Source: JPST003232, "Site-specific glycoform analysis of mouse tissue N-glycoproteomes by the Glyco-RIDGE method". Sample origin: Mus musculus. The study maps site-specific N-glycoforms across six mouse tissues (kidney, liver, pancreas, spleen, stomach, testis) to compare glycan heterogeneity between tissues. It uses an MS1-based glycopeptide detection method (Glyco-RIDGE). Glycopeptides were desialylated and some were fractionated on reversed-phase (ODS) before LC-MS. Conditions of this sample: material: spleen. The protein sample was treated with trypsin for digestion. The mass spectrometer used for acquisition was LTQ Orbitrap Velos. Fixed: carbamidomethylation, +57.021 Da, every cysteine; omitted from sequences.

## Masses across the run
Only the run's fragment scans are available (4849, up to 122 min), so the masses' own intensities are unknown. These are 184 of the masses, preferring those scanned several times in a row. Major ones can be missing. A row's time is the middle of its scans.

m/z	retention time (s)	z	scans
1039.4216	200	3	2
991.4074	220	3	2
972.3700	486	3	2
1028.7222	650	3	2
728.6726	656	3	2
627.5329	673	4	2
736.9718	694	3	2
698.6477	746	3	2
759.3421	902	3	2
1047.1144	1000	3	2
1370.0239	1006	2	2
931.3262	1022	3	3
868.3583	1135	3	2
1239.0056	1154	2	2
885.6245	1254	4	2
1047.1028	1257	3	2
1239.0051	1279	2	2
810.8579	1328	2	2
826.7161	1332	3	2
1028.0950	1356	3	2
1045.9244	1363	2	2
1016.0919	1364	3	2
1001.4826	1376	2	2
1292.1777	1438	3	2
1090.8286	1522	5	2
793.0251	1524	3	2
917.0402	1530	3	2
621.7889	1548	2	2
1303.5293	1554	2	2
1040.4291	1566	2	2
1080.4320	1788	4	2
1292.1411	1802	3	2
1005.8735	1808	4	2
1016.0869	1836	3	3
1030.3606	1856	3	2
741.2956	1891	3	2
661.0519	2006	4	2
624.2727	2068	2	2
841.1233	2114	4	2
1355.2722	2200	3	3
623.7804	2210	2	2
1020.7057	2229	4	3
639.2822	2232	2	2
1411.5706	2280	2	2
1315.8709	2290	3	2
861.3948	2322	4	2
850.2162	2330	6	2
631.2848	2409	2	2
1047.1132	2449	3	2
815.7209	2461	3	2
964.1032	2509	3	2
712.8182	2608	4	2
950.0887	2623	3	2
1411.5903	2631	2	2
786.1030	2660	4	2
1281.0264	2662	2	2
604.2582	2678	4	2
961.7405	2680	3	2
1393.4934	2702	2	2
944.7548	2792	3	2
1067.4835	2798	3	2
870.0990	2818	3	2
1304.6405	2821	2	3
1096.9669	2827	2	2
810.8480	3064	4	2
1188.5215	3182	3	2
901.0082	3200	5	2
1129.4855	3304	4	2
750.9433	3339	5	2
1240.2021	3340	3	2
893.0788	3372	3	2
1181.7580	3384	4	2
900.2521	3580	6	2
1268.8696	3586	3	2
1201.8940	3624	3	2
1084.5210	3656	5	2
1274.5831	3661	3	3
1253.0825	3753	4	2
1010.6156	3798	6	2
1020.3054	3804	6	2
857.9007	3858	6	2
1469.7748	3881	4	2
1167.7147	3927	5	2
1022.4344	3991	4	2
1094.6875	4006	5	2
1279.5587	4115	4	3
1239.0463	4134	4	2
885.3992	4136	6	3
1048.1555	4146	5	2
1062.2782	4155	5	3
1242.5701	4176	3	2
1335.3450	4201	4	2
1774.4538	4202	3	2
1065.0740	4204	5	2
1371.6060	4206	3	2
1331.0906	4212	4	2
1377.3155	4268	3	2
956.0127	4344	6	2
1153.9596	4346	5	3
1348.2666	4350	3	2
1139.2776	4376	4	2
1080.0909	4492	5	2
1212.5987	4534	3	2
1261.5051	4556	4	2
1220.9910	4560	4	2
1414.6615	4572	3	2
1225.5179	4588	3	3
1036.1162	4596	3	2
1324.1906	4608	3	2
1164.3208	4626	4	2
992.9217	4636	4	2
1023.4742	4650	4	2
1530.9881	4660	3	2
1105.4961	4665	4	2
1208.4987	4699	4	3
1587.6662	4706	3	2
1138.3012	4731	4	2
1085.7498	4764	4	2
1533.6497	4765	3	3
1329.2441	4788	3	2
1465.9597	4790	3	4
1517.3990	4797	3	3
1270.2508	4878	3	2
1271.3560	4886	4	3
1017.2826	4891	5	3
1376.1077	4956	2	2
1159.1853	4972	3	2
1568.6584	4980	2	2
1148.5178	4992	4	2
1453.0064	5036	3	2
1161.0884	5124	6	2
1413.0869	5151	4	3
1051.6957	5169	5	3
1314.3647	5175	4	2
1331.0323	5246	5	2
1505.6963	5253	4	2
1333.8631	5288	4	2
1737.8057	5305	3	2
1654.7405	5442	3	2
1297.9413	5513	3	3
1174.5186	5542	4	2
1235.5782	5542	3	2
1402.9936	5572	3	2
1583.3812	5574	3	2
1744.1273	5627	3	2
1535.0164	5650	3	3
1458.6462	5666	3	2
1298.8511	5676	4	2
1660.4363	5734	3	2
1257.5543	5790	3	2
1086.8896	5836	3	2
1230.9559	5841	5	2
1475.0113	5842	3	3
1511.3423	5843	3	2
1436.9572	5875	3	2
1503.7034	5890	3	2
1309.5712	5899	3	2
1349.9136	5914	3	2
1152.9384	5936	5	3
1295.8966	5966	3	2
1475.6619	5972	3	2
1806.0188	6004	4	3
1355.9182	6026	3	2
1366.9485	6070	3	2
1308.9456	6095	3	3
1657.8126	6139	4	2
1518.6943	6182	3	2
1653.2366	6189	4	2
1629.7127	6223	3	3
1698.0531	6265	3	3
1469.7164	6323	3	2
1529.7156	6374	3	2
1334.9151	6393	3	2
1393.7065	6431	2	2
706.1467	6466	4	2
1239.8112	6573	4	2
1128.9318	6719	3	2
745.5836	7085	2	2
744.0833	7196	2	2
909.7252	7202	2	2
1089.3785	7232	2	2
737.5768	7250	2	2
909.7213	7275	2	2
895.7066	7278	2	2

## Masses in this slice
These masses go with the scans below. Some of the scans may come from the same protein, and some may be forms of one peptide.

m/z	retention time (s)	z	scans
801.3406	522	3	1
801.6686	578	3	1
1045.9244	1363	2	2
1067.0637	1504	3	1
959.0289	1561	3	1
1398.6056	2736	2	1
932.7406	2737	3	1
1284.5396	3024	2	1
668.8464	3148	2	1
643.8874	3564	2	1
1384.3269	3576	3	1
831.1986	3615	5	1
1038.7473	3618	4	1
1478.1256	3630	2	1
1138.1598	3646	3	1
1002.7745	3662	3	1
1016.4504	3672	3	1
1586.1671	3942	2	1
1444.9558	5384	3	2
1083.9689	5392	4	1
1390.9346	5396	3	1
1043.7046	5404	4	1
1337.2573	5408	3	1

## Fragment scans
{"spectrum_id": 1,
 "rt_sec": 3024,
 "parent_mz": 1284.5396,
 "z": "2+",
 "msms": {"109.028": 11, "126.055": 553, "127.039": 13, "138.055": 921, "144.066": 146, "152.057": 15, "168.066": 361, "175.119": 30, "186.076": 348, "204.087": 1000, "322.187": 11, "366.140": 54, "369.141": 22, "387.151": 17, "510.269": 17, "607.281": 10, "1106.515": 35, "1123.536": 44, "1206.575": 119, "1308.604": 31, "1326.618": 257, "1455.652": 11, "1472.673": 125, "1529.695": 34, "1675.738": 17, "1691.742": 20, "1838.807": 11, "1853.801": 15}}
What each peak is: 204.087 [oxonium HexNAc]; 138.055 [oxonium HexNAc fragment]; 168.066 [oxonium HexNAc-2H2O]; 186.076 [oxonium HexNAc-H2O]; 1326.618 [Y1]; 144.066 [oxonium HexNAc fragment]; 1472.673 [Y1+Fuc]; 366.140 [oxonium HexHexNAc]; 1123.536 [Y0]; 1529.695 [Y2]; 175.119 [y1]; 369.141 [b3-H2O]; 1691.742 [Y3]; 387.151 [b3]; 1675.738 [Y2+Fuc]; 510.269 [y4]; 1853.801 [Y4]; 322.187 [y2]; 607.281 [y5-NH3]
Plausible peptides:
- EEQIN[+1444.5339]STFR - 90%

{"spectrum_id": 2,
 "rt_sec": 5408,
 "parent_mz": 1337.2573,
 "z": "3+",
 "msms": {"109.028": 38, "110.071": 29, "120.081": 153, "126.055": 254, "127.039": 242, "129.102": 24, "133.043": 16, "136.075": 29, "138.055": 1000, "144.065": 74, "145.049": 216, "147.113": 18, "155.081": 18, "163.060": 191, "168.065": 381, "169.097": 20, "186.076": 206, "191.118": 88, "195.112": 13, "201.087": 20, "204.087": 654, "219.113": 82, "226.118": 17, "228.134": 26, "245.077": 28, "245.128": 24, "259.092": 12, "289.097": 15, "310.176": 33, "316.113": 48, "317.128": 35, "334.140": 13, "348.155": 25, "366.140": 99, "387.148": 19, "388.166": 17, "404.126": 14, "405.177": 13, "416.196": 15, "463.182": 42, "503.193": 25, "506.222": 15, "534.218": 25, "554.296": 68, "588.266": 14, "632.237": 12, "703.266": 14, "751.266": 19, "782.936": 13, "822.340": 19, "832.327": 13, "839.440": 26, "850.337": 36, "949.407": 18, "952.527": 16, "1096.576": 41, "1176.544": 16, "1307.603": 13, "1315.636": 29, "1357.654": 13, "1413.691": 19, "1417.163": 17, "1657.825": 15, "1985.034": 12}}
What each peak is: no assignments
Plausible peptides: none found

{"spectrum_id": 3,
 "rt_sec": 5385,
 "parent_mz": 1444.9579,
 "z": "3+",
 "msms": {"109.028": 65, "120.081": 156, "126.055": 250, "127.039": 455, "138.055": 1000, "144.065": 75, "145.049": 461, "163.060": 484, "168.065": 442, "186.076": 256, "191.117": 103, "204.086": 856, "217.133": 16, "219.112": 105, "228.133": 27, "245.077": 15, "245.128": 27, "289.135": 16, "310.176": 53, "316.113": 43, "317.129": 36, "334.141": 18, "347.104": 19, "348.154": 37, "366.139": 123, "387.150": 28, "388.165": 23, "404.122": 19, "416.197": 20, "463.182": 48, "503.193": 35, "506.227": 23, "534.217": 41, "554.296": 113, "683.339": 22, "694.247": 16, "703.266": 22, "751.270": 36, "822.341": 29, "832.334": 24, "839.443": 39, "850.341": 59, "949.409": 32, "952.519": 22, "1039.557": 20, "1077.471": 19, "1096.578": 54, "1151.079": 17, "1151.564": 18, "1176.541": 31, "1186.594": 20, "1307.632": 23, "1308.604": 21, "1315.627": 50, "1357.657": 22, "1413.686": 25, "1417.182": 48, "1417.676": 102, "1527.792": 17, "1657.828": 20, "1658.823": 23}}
What each peak is: 138.055 [oxonium HexNAc fragment]; 204.086 [oxonium HexNAc]; 168.065 [oxonium HexNAc-2H2O]; 186.076 [oxonium HexNAc-H2O]; 120.081 [immonium F]; 366.139 [oxonium HexHexNAc]; 554.296 [y4]; 219.112 [b2]; 191.117 [a2]; 1417.676 [Y1++ iso1]; 144.065 [oxonium HexNAc fragment]; 850.341 [b8]; 1096.578 [y9]; 310.176 [y2]; 1315.627 [Y0++]; 1417.182 [Y1++]; 463.182 [b4]; 316.113 [AED internal]; 534.217 [b5]; 839.443 [y6]; 348.154 [b3]; 751.270 [b7]; 317.129 [CGV internal]; 949.409 [b9]; 1176.541 [b11]; 822.341 [a8]; 387.150 [AEDA internal]; 245.128 [PF internal]; 228.133 [VQ internal]; 832.334 [b8-H2O]; 388.165 [ACGV internal]; 506.227 [a5]; 683.339 [y5]; 952.519 [y7]; 416.197 [CGVV internal]; 1039.557 [y8]; 404.122 [DACG internal]; 1077.471 [b10]; 347.104 [DAC internal]; 217.133 [PF-CO internal]; 694.247 [b6]; 245.077 [ED internal]
Plausible peptides:
- FAEDACGVVQVMLN[+1702.5813]GSLREPFYK - 90%

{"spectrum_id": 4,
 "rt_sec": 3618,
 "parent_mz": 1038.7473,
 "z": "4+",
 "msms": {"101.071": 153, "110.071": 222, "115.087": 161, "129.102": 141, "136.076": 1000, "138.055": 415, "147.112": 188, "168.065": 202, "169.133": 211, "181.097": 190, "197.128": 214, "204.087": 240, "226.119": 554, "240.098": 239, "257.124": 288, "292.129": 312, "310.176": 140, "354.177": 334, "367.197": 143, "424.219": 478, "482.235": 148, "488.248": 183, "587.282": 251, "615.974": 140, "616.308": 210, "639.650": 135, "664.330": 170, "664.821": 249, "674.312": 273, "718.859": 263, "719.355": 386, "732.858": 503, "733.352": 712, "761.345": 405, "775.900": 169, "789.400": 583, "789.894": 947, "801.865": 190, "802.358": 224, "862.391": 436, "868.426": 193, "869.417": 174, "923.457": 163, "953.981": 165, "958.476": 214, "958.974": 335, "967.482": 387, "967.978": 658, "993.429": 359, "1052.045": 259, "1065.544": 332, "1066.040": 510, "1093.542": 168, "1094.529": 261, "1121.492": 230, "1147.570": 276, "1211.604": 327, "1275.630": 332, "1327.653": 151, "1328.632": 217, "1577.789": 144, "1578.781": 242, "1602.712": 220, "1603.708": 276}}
What each peak is: 136.076 [immonium Y]; 789.894 [b13++]; 733.352 [b12++]; 967.978 [b17++]; 226.119 [QP internal]; 1066.040 [b19++]; 424.219 [y4]; 862.391 [y8]; 761.345 [y7]; 993.429 [y9]; 958.974 [b17-H2O++]; 354.177 [QQP internal]; 1275.630 [b22++]; 1211.604 [b21++]; 292.129 [YQ internal]; 257.124 [QQ internal]; 1147.570 [b20++]; 1603.708 [y14 iso1]; 674.312 [y6]; 1094.529 [b9]; 587.282 [y5]; 664.821 [b11++]; 1578.781 [b13]; 1121.492 [y10]; 110.071 [immonium H]; 1602.712 [y14]; 1328.632 [b11]; 197.128 [PV internal]; 169.133 [PV-CO internal]; 616.308 [PVYQQ internal]; 868.426 [b7]; 801.865 [y14++]; 147.112 [y1]; 488.248 [PVYQ internal]; 923.457 [b16-H2O++]; 101.071 [immonium Q]; 482.235 [QQQP internal]; 367.197 [y3]; 129.102 [y1-H2O]; 310.176 [y2]
Plausible peptides:
- RPTEQQQPQ[+0.9840]PHHIPTSAPVYQQPQQQQMTSSYGGYK - 40%
- RPTEQ[+0.9840]QQPQPHHIPTSAPVYQQPQQQQMTSSYGGYK - 15%
- RPTEQQQ[+0.9840]PQPHHIPTSAPVYQQPQQQQMTSSYGGYK - 15%
- RPTEQQ[+0.9840]QPQPHHIPTSAPVYQQPQQQQMTSSYGGYK - 15%
- anything else - 15%
Same sequence; the site is what is uncertain.

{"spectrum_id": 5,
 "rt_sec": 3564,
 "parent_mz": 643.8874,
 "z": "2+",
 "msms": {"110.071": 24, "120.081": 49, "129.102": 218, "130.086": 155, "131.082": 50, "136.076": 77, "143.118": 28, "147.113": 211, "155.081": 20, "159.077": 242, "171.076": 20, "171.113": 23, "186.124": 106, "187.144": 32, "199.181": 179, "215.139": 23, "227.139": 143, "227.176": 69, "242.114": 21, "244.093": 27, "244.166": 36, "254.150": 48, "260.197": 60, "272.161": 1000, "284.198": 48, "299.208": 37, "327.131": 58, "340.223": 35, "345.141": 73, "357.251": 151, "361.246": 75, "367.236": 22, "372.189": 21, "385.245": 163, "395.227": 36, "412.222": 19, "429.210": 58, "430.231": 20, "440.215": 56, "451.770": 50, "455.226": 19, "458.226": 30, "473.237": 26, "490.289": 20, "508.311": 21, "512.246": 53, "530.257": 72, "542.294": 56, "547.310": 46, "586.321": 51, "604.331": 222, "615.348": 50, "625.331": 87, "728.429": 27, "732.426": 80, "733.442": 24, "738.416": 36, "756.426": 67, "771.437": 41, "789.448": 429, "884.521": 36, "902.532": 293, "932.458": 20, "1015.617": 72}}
What each peak is: 272.161 [b3]; 789.448 [y8]; 902.532 [y9]; 159.077 [b2]; 604.331 [y6]; 129.102 [y1-H2O]; 147.113 [y1]; 199.181 [LI-CO internal]; 385.245 [b4]; 130.086 [y1-NH3]; 357.251 [a4]; 186.124 [GK internal]; 732.426 [y7]; 361.246 [y3]; 345.141 [GGET internal]; 1015.617 [y10]; 227.176 [LI internal]; 260.197 [y2]; 586.321 [y6-H2O]; 131.082 [a2]; 451.770 [y9++]; 254.150 [b3-H2O]; 284.198 [GLI internal]; 547.310 [y5]; 771.437 [y8-H2O]; 299.208 [IGK internal]; 244.166 [a3]; 395.227 [y8++]; 884.521 [y9-H2O]; 187.144 [TI-CO internal]; 143.118 [GL-CO internal]; 244.093 [GGE internal]; 171.113 [GL internal]; 215.139 [TI internal]; 367.236 [b4-H2O]; 372.189 [KGGE internal]; 508.311 [y10++]; 490.289 [y4]
Plausible peptides:
- TGLIIGKGGETIK - 99%

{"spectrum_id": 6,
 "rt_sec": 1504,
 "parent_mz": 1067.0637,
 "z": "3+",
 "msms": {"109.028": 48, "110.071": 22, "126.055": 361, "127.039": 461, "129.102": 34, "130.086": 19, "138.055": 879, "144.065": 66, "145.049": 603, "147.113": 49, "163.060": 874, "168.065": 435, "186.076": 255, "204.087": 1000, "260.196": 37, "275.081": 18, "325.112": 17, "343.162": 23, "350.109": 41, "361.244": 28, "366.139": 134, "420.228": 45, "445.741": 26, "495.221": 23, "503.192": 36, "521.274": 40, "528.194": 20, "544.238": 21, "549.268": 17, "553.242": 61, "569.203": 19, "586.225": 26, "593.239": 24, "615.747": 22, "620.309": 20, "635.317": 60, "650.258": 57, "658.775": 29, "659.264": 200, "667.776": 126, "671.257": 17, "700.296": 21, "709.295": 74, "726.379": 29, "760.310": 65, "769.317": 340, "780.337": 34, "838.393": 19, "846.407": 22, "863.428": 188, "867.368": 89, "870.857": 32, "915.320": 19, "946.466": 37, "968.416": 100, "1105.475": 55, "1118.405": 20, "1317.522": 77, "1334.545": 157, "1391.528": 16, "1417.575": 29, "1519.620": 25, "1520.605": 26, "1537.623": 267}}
What each peak is: 204.087 [oxonium HexNAc]; 138.055 [oxonium HexNAc fragment]; 168.065 [oxonium HexNAc-2H2O]; 769.317 [Y1++]; 1537.623 [Y1]; 186.076 [oxonium HexNAc-H2O]; 1334.545 [Y0]; 366.139 [oxonium HexHexNAc]; 667.776 [Y0++]; 968.416 [y8]; 867.368 [y7]; 144.065 [oxonium HexNAc fragment]; 553.242 [y9++]; 1105.475 [y9]; 147.113 [y1]; 420.228 [y3]; 350.109 [b3-NH3]; 260.196 [y2]; 129.102 [y1-H2O]; 780.337 [y6]; 870.857 [Y2++]; 110.071 [immonium H]; 544.238 [y9-H2O++]; 620.309 [y5]; 528.194 [oxonium Hex2HexNAc]; 130.086 [y1-NH3]; 915.320 [b8]; 549.268 [y4]
Plausible peptides:
- DN[+1864.6342]HTSCAECLK - 90%

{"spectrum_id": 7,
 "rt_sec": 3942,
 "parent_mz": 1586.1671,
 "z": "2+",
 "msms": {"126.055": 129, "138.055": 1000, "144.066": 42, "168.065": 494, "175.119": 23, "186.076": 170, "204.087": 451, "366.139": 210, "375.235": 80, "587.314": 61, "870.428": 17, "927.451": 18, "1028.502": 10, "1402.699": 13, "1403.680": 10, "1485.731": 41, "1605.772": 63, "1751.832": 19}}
What each peak is: 138.055 [oxonium HexNAc fragment]; 168.065 [oxonium HexNAc-2H2O]; 204.087 [oxonium HexNAc]; 366.139 [oxonium HexHexNAc]; 186.076 [oxonium HexNAc-H2O]; 375.235 [y3]; 1605.772 [Y1]; 587.314 [y5]; 144.066 [oxonium HexNAc fragment]; 175.119 [y1]; 1751.832 [Y1+Fuc]; 927.451 [y9]; 870.428 [y8]; 1402.699 [Y0]; 1028.502 [y10]
Plausible peptides:
- LN[+1768.6395]FTGPGEPDSLR - 90%

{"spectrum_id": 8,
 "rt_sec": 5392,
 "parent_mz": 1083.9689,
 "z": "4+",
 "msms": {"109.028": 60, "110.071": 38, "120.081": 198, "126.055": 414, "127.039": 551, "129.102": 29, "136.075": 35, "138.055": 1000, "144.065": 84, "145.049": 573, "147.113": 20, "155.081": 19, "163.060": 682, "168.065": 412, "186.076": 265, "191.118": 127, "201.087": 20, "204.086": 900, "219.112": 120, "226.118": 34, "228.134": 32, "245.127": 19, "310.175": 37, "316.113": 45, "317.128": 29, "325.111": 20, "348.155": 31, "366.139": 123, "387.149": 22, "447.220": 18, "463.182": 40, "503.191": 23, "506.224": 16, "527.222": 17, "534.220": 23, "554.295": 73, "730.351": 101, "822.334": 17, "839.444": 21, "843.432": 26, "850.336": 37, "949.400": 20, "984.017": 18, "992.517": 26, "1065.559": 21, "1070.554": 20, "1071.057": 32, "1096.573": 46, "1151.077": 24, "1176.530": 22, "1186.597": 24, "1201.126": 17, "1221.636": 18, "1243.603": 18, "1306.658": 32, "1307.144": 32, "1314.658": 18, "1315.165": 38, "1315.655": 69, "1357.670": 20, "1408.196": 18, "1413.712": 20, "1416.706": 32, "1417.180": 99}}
What each peak is: no assignments
Plausible peptides: none found

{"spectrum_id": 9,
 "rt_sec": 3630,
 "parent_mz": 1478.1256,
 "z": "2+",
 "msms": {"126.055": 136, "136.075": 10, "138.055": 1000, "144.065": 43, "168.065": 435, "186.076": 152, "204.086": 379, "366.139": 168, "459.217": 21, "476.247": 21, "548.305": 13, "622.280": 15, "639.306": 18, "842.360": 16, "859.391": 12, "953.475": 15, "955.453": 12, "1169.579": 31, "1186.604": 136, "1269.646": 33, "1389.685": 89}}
What each peak is: 138.055 [oxonium HexNAc fragment]; 168.065 [oxonium HexNAc-2H2O]; 204.086 [oxonium HexNAc]; 366.139 [oxonium HexHexNAc]; 186.076 [oxonium HexNAc-H2O]; 1186.604 [Y0]; 1389.685 [Y1]; 144.065 [oxonium HexNAc fragment]; 476.247 [y4]; 459.217 [y4-NH3]; 639.306 [y5]; 842.360 [y7-NH3]; 953.475 [b8]; 622.280 [y5-NH3]; 548.305 [b5]; 955.453 [y8-NH3]; 859.391 [y7]; 136.075 [immonium Y]
Plausible peptides:
- TLLGYYNQSK carrying about 1769 Da of N-glycan of unsettled composition - 90%

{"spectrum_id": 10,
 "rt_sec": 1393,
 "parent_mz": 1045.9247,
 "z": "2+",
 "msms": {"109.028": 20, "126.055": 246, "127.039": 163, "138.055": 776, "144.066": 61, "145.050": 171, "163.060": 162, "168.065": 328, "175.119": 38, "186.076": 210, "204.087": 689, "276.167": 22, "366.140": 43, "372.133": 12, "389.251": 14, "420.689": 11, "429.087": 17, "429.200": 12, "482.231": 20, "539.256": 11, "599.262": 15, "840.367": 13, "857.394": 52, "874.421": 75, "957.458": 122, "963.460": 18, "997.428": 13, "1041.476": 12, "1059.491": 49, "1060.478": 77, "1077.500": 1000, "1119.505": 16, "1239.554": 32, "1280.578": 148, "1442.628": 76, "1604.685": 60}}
What each peak is: 1077.500 [Y1]; 138.055 [oxonium HexNAc fragment]; 204.087 [oxonium HexNAc]; 168.065 [oxonium HexNAc-2H2O]; 186.076 [oxonium HexNAc-H2O]; 1280.578 [Y2]; 1442.628 [Y3]; 874.421 [Y0]; 144.066 [oxonium HexNAc fragment]; 1604.685 [Y4]; 366.140 [oxonium HexHexNAc]; 175.119 [y1]; 276.167 [y2]; 599.262 [b5]; 389.251 [y3]; 372.133 [b3]; 539.256 [Y1++]
Plausible peptides:
- NPCN[+1216.4229]ITR - 90%

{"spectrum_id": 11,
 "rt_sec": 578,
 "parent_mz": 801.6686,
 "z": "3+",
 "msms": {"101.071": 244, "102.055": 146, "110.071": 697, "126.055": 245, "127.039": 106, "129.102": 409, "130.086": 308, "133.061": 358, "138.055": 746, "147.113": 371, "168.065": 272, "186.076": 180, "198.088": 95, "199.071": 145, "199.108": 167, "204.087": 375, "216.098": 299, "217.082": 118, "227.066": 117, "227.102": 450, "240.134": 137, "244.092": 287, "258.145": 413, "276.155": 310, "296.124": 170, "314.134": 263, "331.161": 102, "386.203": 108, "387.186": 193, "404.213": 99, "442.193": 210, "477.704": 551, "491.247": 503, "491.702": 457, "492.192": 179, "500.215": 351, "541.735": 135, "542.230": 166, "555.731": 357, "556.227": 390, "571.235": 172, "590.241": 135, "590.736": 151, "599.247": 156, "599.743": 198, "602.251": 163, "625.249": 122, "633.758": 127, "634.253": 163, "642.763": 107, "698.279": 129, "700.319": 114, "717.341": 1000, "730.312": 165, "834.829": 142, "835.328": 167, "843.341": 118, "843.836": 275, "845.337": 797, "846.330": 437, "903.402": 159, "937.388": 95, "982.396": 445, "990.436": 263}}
What each peak is: 717.341 [y6]; 845.337 [b7]; 110.071 [immonium H]; 491.247 [y4]; 491.702 [b8++]; 227.102 [EP internal]; 982.396 [b8]; 258.145 [y2-H2O]; 129.102 [y1-H2O]; 147.113 [y1]; 555.731 [b9++]; 276.155 [y2]; 130.086 [y1-NH3]; 216.098 [a2]; 244.092 [b2]; 843.836 [b15++]; 314.134 [PES internal]; 990.436 [y9]; 101.071 [immonium Q]; 442.193 [PESQ internal]; 599.743 [b10++ iso1]; 387.186 [y3-NH3]; 571.235 [PESQE internal]; 296.124 [PES-H2O internal]; 199.108 [EP-CO internal]; 835.328 [b15-H2O++ iso1]; 730.312 [b6]; 602.251 [b5]; 634.253 [b11-NH3++]; 903.402 [y8]; 599.247 [b10++]; 590.736 [b10-NH3++]; 102.055 [immonium E]; 199.071 [SQ[+0.9840]-H2O internal]; 834.829 [b15-H2O++]; 590.241 [b10-H2O++]; 698.279 [b12-H2O++]; 633.758 [b11-H2O++]; 217.082 [SQ[+0.9840] internal]; 227.066 [b2-NH3]; 700.319 [y6-NH3]; 386.203 [y3-H2O]; 642.763 [b11++]; 404.213 [y3]
Plausible peptides:
- DQSDRQDHQSSQ[+0.9840]SGEPESQEK - 95%

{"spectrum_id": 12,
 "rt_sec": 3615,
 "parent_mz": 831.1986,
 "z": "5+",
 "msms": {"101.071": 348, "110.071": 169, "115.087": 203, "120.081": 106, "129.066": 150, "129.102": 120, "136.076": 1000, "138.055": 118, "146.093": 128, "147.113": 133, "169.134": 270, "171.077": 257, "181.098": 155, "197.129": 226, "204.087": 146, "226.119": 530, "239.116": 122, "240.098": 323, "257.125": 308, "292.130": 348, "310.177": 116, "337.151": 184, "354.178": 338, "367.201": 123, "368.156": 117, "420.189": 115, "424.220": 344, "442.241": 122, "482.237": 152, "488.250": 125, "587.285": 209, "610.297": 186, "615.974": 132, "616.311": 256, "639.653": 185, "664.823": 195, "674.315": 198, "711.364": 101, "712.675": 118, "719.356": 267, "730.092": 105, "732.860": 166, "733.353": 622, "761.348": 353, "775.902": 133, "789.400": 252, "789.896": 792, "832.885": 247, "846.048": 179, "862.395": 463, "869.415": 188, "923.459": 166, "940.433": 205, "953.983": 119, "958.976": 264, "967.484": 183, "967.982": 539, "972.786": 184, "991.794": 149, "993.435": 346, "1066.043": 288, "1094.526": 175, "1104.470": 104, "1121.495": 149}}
What each peak is: 136.076 [immonium Y]; 789.896 [b13++]; 733.353 [b12++]; 967.982 [b17++]; 226.119 [QP internal]; 862.395 [y8]; 761.348 [y7]; 101.071 [immonium Q]; 292.130 [YQ internal]; 993.435 [y9]; 424.220 [y4]; 354.178 [QQP internal]; 257.125 [QQ internal]; 1066.043 [b19++]; 169.134 [PV-CO internal]; 958.976 [b17-H2O++]; 616.311 [PVYQQ internal]; 197.129 [PV internal]; 587.285 [y5]; 674.315 [y6]; 664.823 [b11++]; 869.415 [b7]; 610.297 [PQQQQ internal]; 1094.526 [b9]; 110.071 [immonium H]; 923.459 [b16-H2O++]; 482.237 [QQPQ internal]; 1121.495 [y10]; 147.113 [y1]; 488.250 [PVYQ internal]; 367.201 [y3]; 129.102 [y1-H2O]; 310.177 [y2]; 420.189 [YQQ internal]; 1104.470 [y10-NH3]
Plausible peptides:
- RPTEQ[+0.9840]QQPQPHHIPTSAPVYQQPQQQQMTSSYGGYK - 30%
- RPTEQQ[+0.9840]QPQPHHIPTSAPVYQQPQQQQMTSSYGGYK - 30%
- RPTEQQQ[+0.9840]PQPHHIPTSAPVYQQPQQQQMTSSYGGYK - 30%
- anything else - 10%
Same sequence; the site is what is uncertain.

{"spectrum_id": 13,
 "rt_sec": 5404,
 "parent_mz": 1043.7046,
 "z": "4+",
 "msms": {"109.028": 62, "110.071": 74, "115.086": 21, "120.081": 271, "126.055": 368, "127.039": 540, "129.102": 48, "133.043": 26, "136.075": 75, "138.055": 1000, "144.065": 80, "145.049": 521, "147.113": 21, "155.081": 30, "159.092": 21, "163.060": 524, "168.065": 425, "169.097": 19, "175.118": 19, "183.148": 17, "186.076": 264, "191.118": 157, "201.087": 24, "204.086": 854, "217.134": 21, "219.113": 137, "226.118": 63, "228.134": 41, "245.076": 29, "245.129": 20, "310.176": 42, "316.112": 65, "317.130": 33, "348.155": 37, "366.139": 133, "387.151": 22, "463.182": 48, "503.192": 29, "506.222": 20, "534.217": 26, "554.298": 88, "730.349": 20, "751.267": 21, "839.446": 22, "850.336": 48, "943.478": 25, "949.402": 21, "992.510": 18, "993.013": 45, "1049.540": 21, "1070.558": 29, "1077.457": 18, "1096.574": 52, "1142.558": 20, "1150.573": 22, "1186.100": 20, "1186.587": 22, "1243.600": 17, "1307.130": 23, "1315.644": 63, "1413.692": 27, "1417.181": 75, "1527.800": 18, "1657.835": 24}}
What each peak is: 138.055 [oxonium HexNAc fragment]; 204.086 [oxonium HexNAc]; 168.065 [oxonium HexNAc-2H2O]; 120.081 [immonium F]; 186.076 [oxonium HexNAc-H2O]; 191.118 [a2]; 219.113 [b2]; 366.139 [oxonium HexHexNAc]; 554.298 [y4]; 144.065 [oxonium HexNAc fragment]; 136.075 [immonium Y]; 1417.181 [Y1++]; 316.112 [AED internal]; 1315.644 [Y0++]; 1096.574 [y9]; 850.336 [b8]; 129.102 [y1-H2O]; 463.182 [b4]; 310.176 [y2]; 228.134 [VQ internal]; 348.155 [b3]; 317.130 [CGV internal]; 245.076 [ED internal]; 534.217 [b5]; 133.043 [immonium C(cam)]; 201.087 [AE internal]; 839.446 [y6]; 387.151 [AEDA internal]; 949.402 [b9]; 751.267 [b7]; 147.113 [y1]; 506.222 [a5]; 245.129 [ML internal]; 1077.457 [b10]
Plausible peptides:
- FAEDACGVVQVMLN[+1540.5285]GSLREPFYK via the M+1 peak - 90%

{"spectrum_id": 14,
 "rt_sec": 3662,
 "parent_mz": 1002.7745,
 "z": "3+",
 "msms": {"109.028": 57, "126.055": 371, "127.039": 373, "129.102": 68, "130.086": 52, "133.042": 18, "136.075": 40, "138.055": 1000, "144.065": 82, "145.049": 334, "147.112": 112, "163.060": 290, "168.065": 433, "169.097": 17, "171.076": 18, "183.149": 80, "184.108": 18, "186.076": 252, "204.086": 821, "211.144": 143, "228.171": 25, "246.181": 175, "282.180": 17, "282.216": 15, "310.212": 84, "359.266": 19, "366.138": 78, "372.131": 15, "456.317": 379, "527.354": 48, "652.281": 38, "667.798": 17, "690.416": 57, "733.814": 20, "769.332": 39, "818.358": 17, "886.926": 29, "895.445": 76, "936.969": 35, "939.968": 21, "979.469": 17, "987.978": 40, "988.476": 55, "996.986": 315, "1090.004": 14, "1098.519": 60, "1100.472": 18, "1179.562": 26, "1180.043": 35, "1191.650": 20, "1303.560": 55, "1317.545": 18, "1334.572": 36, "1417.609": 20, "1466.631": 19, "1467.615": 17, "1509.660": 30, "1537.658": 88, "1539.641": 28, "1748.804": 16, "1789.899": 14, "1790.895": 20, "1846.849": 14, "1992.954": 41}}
What each peak is: 138.055 [oxonium HexNAc fragment]; 204.086 [oxonium HexNAc]; 168.065 [oxonium HexNAc-2H2O]; 456.317 [y4]; 996.986 [Y1++]; 186.076 [oxonium HexNAc-H2O]; 246.181 [y2]; 211.144 [PL internal]; 147.112 [y1]; 310.212 [PLV internal]; 144.065 [oxonium HexNAc fragment]; 183.149 [PL-CO internal]; 366.138 [oxonium HexHexNAc]; 895.445 [Y0++]; 129.102 [y1-H2O]; 1098.519 [Y2++]; 690.416 [y6]; 130.086 [y1-NH3]; 527.354 [y5]; 1992.954 [Y1]; 136.075 [immonium Y]; 1334.572 [b11]; 1179.562 [Y3++]; 228.171 [y2-H2O]; 1790.895 [Y0 iso1]; 1191.650 [y10]; 359.266 [y3]; 1100.472 [b9]; 1317.545 [b11-NH3]; 184.108 [a2]; 133.042 [immonium C(cam)]; 282.180 [APL internal]; 169.097 [AP internal]; 667.798 [b11++]; 372.131 [b3]; 1789.899 [Y0]
Plausible peptides:
- NPCN[+1216.4229]ITREDYAPLVK - 90%

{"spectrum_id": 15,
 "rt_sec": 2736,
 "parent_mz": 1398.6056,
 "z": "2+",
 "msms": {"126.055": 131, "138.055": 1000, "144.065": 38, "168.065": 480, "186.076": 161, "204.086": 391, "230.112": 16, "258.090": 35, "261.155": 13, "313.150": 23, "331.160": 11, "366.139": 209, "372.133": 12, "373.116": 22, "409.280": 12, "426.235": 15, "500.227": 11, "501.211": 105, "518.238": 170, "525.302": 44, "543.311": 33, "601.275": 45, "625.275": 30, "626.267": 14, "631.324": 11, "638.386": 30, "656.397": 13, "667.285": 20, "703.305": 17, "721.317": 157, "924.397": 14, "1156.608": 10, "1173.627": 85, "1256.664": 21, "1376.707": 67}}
What each peak is: 138.055 [oxonium HexNAc fragment]; 168.065 [oxonium HexNAc-2H2O]; 204.086 [oxonium HexNAc]; 366.139 [oxonium HexHexNAc]; 518.238 [y4]; 186.076 [oxonium HexNAc-H2O]; 501.211 [y4-NH3]; 1173.627 [Y0]; 1376.707 [Y1]; 525.302 [b5-H2O]; 144.065 [oxonium HexNAc fragment]; 258.090 [PC internal]; 543.311 [b5]; 638.386 [b6-H2O]; 313.150 [TQT-H2O internal]; 230.112 [TQ internal]; 261.155 [y2]; 656.397 [b6]; 372.133 [PCN internal]; 631.324 [y5]; 331.160 [TQT internal]; 500.227 [y4-H2O]
Plausible peptides:
- LVTQTIPCN[+1622.5816]K - 90%

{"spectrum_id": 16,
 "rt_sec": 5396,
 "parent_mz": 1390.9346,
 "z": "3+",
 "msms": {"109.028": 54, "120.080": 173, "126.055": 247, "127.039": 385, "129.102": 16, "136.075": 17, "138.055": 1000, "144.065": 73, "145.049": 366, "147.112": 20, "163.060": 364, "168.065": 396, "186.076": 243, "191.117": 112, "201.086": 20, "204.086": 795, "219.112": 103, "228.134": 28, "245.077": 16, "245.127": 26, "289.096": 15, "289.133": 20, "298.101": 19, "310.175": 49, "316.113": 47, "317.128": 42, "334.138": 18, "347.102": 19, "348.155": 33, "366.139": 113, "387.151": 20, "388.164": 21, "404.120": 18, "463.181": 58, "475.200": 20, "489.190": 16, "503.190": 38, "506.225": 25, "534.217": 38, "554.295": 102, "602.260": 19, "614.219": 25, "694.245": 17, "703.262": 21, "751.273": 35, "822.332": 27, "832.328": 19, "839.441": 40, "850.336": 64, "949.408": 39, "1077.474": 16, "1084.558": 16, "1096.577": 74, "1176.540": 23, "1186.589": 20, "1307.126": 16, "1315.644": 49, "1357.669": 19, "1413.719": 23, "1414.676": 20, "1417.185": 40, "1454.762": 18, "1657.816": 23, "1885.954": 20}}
What each peak is: 138.055 [oxonium HexNAc fragment]; 204.086 [oxonium HexNAc]; 168.065 [oxonium HexNAc-2H2O]; 186.076 [oxonium HexNAc-H2O]; 120.080 [immonium F]; 366.139 [oxonium HexHexNAc]; 191.117 [a2]; 219.112 [b2]; 554.295 [y4]; 1096.577 [y9]; 144.065 [oxonium HexNAc fragment]; 850.336 [b8]; 463.181 [b4]; 310.175 [y2]; 1315.644 [Y0++]; 316.113 [AED internal]; 317.128 [CGV internal]; 839.441 [y6]; 1417.185 [Y1++]; 949.408 [b9]; 534.217 [b5]; 751.273 [b7]; 348.155 [b3]; 228.134 [VQ internal]; 245.127 [PF internal]; 506.225 [a5]; 1176.540 [b11]; 388.164 [ACGV internal]; 201.086 [AE internal]; 147.112 [y1]; 387.151 [AEDA internal]; 832.328 [b8-H2O]; 298.101 [AED-H2O internal]; 347.102 [DAC internal]; 404.120 [DACG internal]; 1454.762 [y12]; 694.245 [b6]; 136.075 [immonium Y]; 129.102 [y1-H2O]; 1084.558 [y19++]; 1077.474 [b10]; 245.077 [ED internal]; 289.096 [ACG internal]
Plausible peptides:
- FAEDACGVVQVMLN[+1540.5285]GSLREPFYK - 90%

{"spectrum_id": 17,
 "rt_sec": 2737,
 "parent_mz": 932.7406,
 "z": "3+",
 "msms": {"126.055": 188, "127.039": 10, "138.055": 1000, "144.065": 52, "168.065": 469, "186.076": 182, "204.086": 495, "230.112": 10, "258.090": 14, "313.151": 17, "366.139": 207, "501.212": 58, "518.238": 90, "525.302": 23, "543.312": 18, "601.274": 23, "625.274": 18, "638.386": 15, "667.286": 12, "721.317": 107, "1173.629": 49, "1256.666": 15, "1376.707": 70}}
What each peak is: 138.055 [oxonium HexNAc fragment]; 204.086 [oxonium HexNAc]; 168.065 [oxonium HexNAc-2H2O]; 366.139 [oxonium HexHexNAc]; 186.076 [oxonium HexNAc-H2O]; 518.238 [y4]; 1376.707 [Y1]; 501.212 [y4-NH3]; 144.065 [oxonium HexNAc fragment]; 1173.629 [Y0]; 525.302 [b5-H2O]; 543.312 [b5]; 638.386 [b6-H2O]; 258.090 [PC internal]; 230.112 [TQ internal]
Plausible peptides:
- LVTQTIPCN[+1622.5816]K - 90%

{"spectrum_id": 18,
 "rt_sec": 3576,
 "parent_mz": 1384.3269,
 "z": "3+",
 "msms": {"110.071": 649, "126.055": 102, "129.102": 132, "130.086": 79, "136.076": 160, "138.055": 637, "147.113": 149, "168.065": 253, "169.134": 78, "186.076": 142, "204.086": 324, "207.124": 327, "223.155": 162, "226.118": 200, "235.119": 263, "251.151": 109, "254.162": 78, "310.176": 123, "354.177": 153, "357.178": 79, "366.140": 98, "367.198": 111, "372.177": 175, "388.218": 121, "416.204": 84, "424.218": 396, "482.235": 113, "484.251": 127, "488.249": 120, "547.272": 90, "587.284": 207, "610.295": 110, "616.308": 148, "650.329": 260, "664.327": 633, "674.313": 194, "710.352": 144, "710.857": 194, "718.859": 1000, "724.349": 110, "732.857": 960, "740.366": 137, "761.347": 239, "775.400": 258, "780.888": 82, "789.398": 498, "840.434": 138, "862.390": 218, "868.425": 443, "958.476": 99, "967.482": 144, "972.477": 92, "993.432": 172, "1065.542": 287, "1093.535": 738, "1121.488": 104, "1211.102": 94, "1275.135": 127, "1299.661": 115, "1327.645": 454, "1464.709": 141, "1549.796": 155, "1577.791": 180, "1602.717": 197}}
What each peak is: 732.857 [b12++]; 1093.535 [b9]; 110.071 [immonium H]; 664.327 [b11++]; 789.398 [b13++]; 1327.645 [b11]; 868.425 [b7]; 424.218 [y4]; 207.124 [PH-CO internal]; 1065.542 [b19++]; 235.119 [PH internal]; 761.347 [y7]; 862.390 [y8]; 587.284 [y5]; 226.118 [QP internal]; 1602.717 [y14]; 674.313 [y6]; 1577.791 [b13]; 372.177 [PHH internal]; 993.432 [y9]; 223.155 [HI-CO internal]; 136.076 [immonium Y]; 1549.796 [a13]; 354.177 [QQP internal]; 147.113 [y1]; 616.308 [PVYQQ internal]; 967.482 [b17++]; 1464.709 [b12]; 840.434 [a7]; 740.366 [b6]; 129.102 [y1-H2O]; 484.251 [b4]; 1275.135 [b22++]; 310.176 [y2]; 488.249 [PVYQ internal]; 1299.661 [a11]; 482.235 [QQQP internal]; 367.198 [y3]; 724.349 [b12-NH3++]; 610.295 [PQQQQ internal]; 251.151 [HI internal]; 1121.488 [y10]; 958.476 [b17-H2O++]; 1211.102 [b21++]; 547.272 [b9++]; 780.888 [b13-NH3++]; 130.086 [y1-NH3]; 357.178 [PTSA internal]; 254.162 [b2]
Plausible peptides:
- RPTEQQQPQPHHIPTSAPVYQQPQQQQMTSSYGGYK - 99%

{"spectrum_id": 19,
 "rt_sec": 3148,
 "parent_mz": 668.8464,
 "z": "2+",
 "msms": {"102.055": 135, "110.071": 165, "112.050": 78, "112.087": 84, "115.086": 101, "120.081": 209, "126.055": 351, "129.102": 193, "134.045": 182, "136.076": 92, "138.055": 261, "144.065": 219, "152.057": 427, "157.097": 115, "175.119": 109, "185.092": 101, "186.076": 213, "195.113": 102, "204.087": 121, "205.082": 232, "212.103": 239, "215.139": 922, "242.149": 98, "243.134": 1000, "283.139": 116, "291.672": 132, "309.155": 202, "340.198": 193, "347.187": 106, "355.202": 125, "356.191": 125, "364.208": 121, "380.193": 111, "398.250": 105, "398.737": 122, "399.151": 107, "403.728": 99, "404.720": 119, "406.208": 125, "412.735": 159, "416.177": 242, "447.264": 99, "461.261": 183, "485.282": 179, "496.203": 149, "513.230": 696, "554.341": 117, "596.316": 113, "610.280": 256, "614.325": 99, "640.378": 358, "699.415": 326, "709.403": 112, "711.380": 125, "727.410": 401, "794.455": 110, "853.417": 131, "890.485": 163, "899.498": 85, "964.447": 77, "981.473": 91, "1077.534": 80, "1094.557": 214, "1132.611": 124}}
What each peak is: 243.134 [b2]; 215.139 [a2]; 513.230 [y5]; 727.410 [b6]; 640.378 [b5]; 699.415 [a6]; 610.280 [y6]; 416.177 [y4]; 212.103 [PN internal]; 205.082 [y2]; 1094.557 [y10]; 309.155 [PPN internal]; 461.261 [b8++]; 134.045 [y1]; 485.282 [LQRS internal]; 412.735 [b7++]; 496.203 [y5-NH3]; 102.055 [immonium E]; 853.417 [y8]; 406.208 [PPPN internal]; 355.202 [b6-H2O++]; 1132.611 [b10]; 364.208 [b6++]; 283.139 [PNA internal]; 157.097 [SP-CO internal]; 709.403 [b6-H2O]; 380.193 [PPNA internal]; 399.151 [y4-NH3]; 398.250 [LQR internal]; 195.113 [PP internal]; 185.092 [SP internal]; 403.728 [b7-H2O++]; 242.149 [LQ internal]; 981.473 [y9]; 112.087 [immonium R-NH3]; 1077.534 [y10-NH3]; 964.447 [y9-NH3]
Plausible peptides:
- IELQRSPPPNAD - 99%

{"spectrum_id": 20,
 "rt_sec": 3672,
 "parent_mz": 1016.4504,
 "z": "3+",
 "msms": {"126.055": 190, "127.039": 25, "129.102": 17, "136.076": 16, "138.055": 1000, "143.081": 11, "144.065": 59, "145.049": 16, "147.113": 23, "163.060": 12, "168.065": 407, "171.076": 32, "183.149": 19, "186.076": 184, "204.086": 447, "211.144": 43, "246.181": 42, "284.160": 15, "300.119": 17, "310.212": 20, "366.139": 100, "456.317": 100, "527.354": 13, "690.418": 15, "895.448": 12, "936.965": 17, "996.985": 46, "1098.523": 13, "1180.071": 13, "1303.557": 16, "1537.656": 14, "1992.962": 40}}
What each peak is: 138.055 [oxonium HexNAc fragment]; 204.086 [oxonium HexNAc]; 168.065 [oxonium HexNAc-2H2O]; 186.076 [oxonium HexNAc-H2O]; 366.139 [oxonium HexHexNAc]; 456.317 [y4]; 144.065 [oxonium HexNAc fragment]; 996.985 [Y1++]; 211.144 [PL internal]; 246.181 [y2]; 1992.962 [Y1]; 147.113 [y1]; 310.212 [PLV internal]; 183.149 [PL-CO internal]; 129.102 [y1-H2O]; 136.076 [immonium Y]; 690.418 [y6]; 527.354 [y5]; 1098.523 [Y2++]; 895.448 [Y0++]
Plausible peptides:
- NPCN[+1257.4494]ITREDYAPLVK - 90%

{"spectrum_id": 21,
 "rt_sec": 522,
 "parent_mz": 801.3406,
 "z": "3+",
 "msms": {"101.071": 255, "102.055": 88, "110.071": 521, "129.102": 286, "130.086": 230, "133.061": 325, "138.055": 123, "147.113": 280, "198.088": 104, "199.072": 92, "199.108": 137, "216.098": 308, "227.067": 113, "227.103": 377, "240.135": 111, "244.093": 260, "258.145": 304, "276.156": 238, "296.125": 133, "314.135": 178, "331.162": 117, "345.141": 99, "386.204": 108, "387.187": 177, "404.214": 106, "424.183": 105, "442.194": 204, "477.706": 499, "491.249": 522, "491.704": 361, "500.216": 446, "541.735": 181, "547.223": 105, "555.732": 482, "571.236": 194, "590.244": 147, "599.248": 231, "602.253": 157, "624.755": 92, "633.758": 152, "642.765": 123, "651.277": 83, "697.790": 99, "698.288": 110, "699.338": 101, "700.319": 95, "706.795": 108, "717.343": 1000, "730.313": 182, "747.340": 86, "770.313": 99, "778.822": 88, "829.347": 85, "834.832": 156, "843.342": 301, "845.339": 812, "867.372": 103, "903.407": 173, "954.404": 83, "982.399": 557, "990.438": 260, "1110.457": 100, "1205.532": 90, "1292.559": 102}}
Against scan 11, the neutral mass is about 0.98 Da lighter. The peaks in common include scan 11's b11++, y1, y2, y3, y4, y6, y8 and y9. Moved by the same mass, divided by the ion's charge: scan 11's b15++ to 843.342.
What each peak is: 717.343 [y6]; 845.339 [b7]; 982.399 [b8]; 491.249 [y4]; 110.071 [immonium H]; 555.732 [b9++]; 227.103 [EP internal]; 491.704 [b8++]; 216.098 [a2]; 258.145 [y2-H2O]; 843.342 [b15++]; 129.102 [y1-H2O]; 147.113 [y1]; 244.093 [b2]; 990.438 [y9]; 101.071 [immonium Q]; 276.156 [y2]; 599.248 [b10++]; 130.086 [y1-NH3]; 442.194 [PESQ internal]; 571.236 [PESQE internal]; 730.313 [b6]; 314.135 [PES internal]; 387.187 [y3-NH3]; 903.407 [y8]; 602.253 [b5]; 834.832 [b15-NH3++]; 633.758 [b11-H2O++]; 590.244 [b10-H2O++]; 199.108 [EP-CO internal]; 296.125 [PES-H2O internal]; 642.765 [b11++]; 227.067 [b2-NH3]; 698.288 [b12-H2O++ iso1]; 706.795 [b12++]; 386.204 [y3-H2O]; 404.214 [y3]; 547.223 [b9-NH3++]; 1292.559 [y12]; 699.338 [y6-H2O]; 1110.457 [b9]; 345.141 [ESQ internal]; 770.313 [b14-NH3++]; 697.790 [b12-H2O++]; 700.319 [y6-NH3]; 1205.532 [y11]; 102.055 [immonium E]; 778.822 [b14++]; 954.404 [a8]
Plausible peptides:
- DQSDRQDHQSSQSGEPESQEK - 99%

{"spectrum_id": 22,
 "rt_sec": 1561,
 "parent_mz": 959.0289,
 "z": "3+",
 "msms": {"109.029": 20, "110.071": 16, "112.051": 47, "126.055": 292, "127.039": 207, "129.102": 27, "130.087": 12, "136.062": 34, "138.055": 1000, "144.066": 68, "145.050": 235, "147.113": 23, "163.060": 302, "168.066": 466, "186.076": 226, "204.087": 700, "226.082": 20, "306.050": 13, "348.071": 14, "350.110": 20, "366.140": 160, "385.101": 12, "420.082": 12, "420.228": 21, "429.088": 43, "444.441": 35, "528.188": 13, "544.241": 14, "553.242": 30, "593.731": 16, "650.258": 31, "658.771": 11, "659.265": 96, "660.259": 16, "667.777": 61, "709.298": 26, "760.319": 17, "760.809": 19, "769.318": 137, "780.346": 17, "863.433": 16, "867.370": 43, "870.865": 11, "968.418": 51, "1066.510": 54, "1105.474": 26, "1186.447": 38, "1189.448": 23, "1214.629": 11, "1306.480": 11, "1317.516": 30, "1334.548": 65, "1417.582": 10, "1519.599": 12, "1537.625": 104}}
What each peak is: 138.055 [oxonium HexNAc fragment]; 204.087 [oxonium HexNAc]; 168.066 [oxonium HexNAc-2H2O]; 186.076 [oxonium HexNAc-H2O]; 366.140 [oxonium HexHexNAc]; 769.318 [Y1++]; 1537.625 [Y1]; 144.066 [oxonium HexNAc fragment]; 1334.548 [Y0]; 667.777 [Y0++]; 968.418 [y8]; 867.370 [y7]; 553.242 [y9++]; 129.102 [y1-H2O]; 1105.474 [y9]; 147.113 [y1]; 420.228 [y3]; 226.082 [b4-NH3++]; 350.110 [b3-NH3]; 780.346 [y6]; 110.071 [immonium H]; 544.241 [y9-H2O++]; 528.188 [oxonium Hex2HexNAc]; 130.087 [y1-NH3]; 870.865 [Y2++]
Plausible peptides:
- DN[+1540.5285]HTSCAECLK - 90%

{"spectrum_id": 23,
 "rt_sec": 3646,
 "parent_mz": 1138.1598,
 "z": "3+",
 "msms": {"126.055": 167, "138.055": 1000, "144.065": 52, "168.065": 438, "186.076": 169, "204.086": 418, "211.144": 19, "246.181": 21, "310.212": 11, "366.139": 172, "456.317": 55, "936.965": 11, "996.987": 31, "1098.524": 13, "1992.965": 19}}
What each peak is: no assignments
Plausible peptides: no confident match

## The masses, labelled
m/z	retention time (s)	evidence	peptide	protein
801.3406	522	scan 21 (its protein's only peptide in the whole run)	DQSDRQDHQSSQSGEPESQEK	Prpf38b (rests on one peptide)
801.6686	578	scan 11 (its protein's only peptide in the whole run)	DQSDRQDHQSSQ[+0.9840]SGEPESQEK	Prpf38b (rests on one peptide)
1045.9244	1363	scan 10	NPCN[+1216.4229]ITR	Cd38
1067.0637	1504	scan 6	DN[+1864.6342]HTSCAECLK	Itgb2
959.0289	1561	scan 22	DN[+1540.5285]HTSCAECLK	Itgb2
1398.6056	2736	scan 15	LVTQTIPCN[+1622.5816]K	Cd38
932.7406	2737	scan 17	LVTQTIPCN[+1622.5816]K	Cd38
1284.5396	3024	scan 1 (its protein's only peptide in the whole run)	EEQIN[+1444.5339]STFR	HC protein (A0A0C6E3V3) (rests on one peptide)
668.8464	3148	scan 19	IELQRSPPPNAD	Fubp1
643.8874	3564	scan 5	TGLIIGKGGETIK	Fubp1
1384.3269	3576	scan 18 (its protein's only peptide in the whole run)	RPTEQQQPQPHHIPTSAPVYQQPQQQQMTSSYGGYK	Lasp1 (rests on one peptide)
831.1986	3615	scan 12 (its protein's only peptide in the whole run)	RPTEQ[+0.9840]QQPQPHHIPTSAPVYQQPQQQQMTSSYGGYK (site uncertain)	Lasp1 (rests on one peptide)
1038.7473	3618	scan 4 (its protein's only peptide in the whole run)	RPTEQQQPQ[+0.9840]PHHIPTSAPVYQQPQQQQMTSSYGGYK (only a guess)	Lasp1, if the peptide is right (rests on one peptide)
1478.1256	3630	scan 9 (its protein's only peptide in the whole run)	TLLGYYNQSK plus an N-glycan near 1769 Da; its composition is open	H2-K1 (rests on one peptide)
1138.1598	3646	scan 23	unassigned	-
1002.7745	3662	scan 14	NPCN[+1216.4229]ITREDYAPLVK	Cd38
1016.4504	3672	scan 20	NPCN[+1257.4494]ITREDYAPLVK	Cd38
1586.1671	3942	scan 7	LN[+1768.6395]FTGPGEPDSLR	Itgb2
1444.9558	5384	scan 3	FAEDACGVVQVMLN[+1702.5813]GSLREPFYK	Cd38
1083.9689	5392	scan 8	unassigned	-
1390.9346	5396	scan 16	FAEDACGVVQVMLN[+1540.5285]GSLREPFYK	Cd38
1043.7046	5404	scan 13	FAEDACGVVQVMLN[+1540.5285]GSLREPFYK via the M+1 peak	Cd38
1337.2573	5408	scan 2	unassigned	-

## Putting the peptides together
- Scans 3, 10, 13, 14, 15, 16, 17 and 20: 4 peptides of ADP-ribosyl cyclase/cyclic ADP-ribose hydrolase 1 (Cd38, P56528). These scans cover residues 101-125 and 200-222 of its 304 residues.
- Scans 5 and 19: 2 peptides of Far upstream element-binding protein 1 (Fubp1, Q91WJ8). These scans cover residues 384-396 and 406-417 of its 651 residues.
- Scans 6, 7 and 22: 2 peptides of Integrin beta-2 (Itgb2, P11835). These scans cover residues 50-62 and 625-635 of its 771 residues.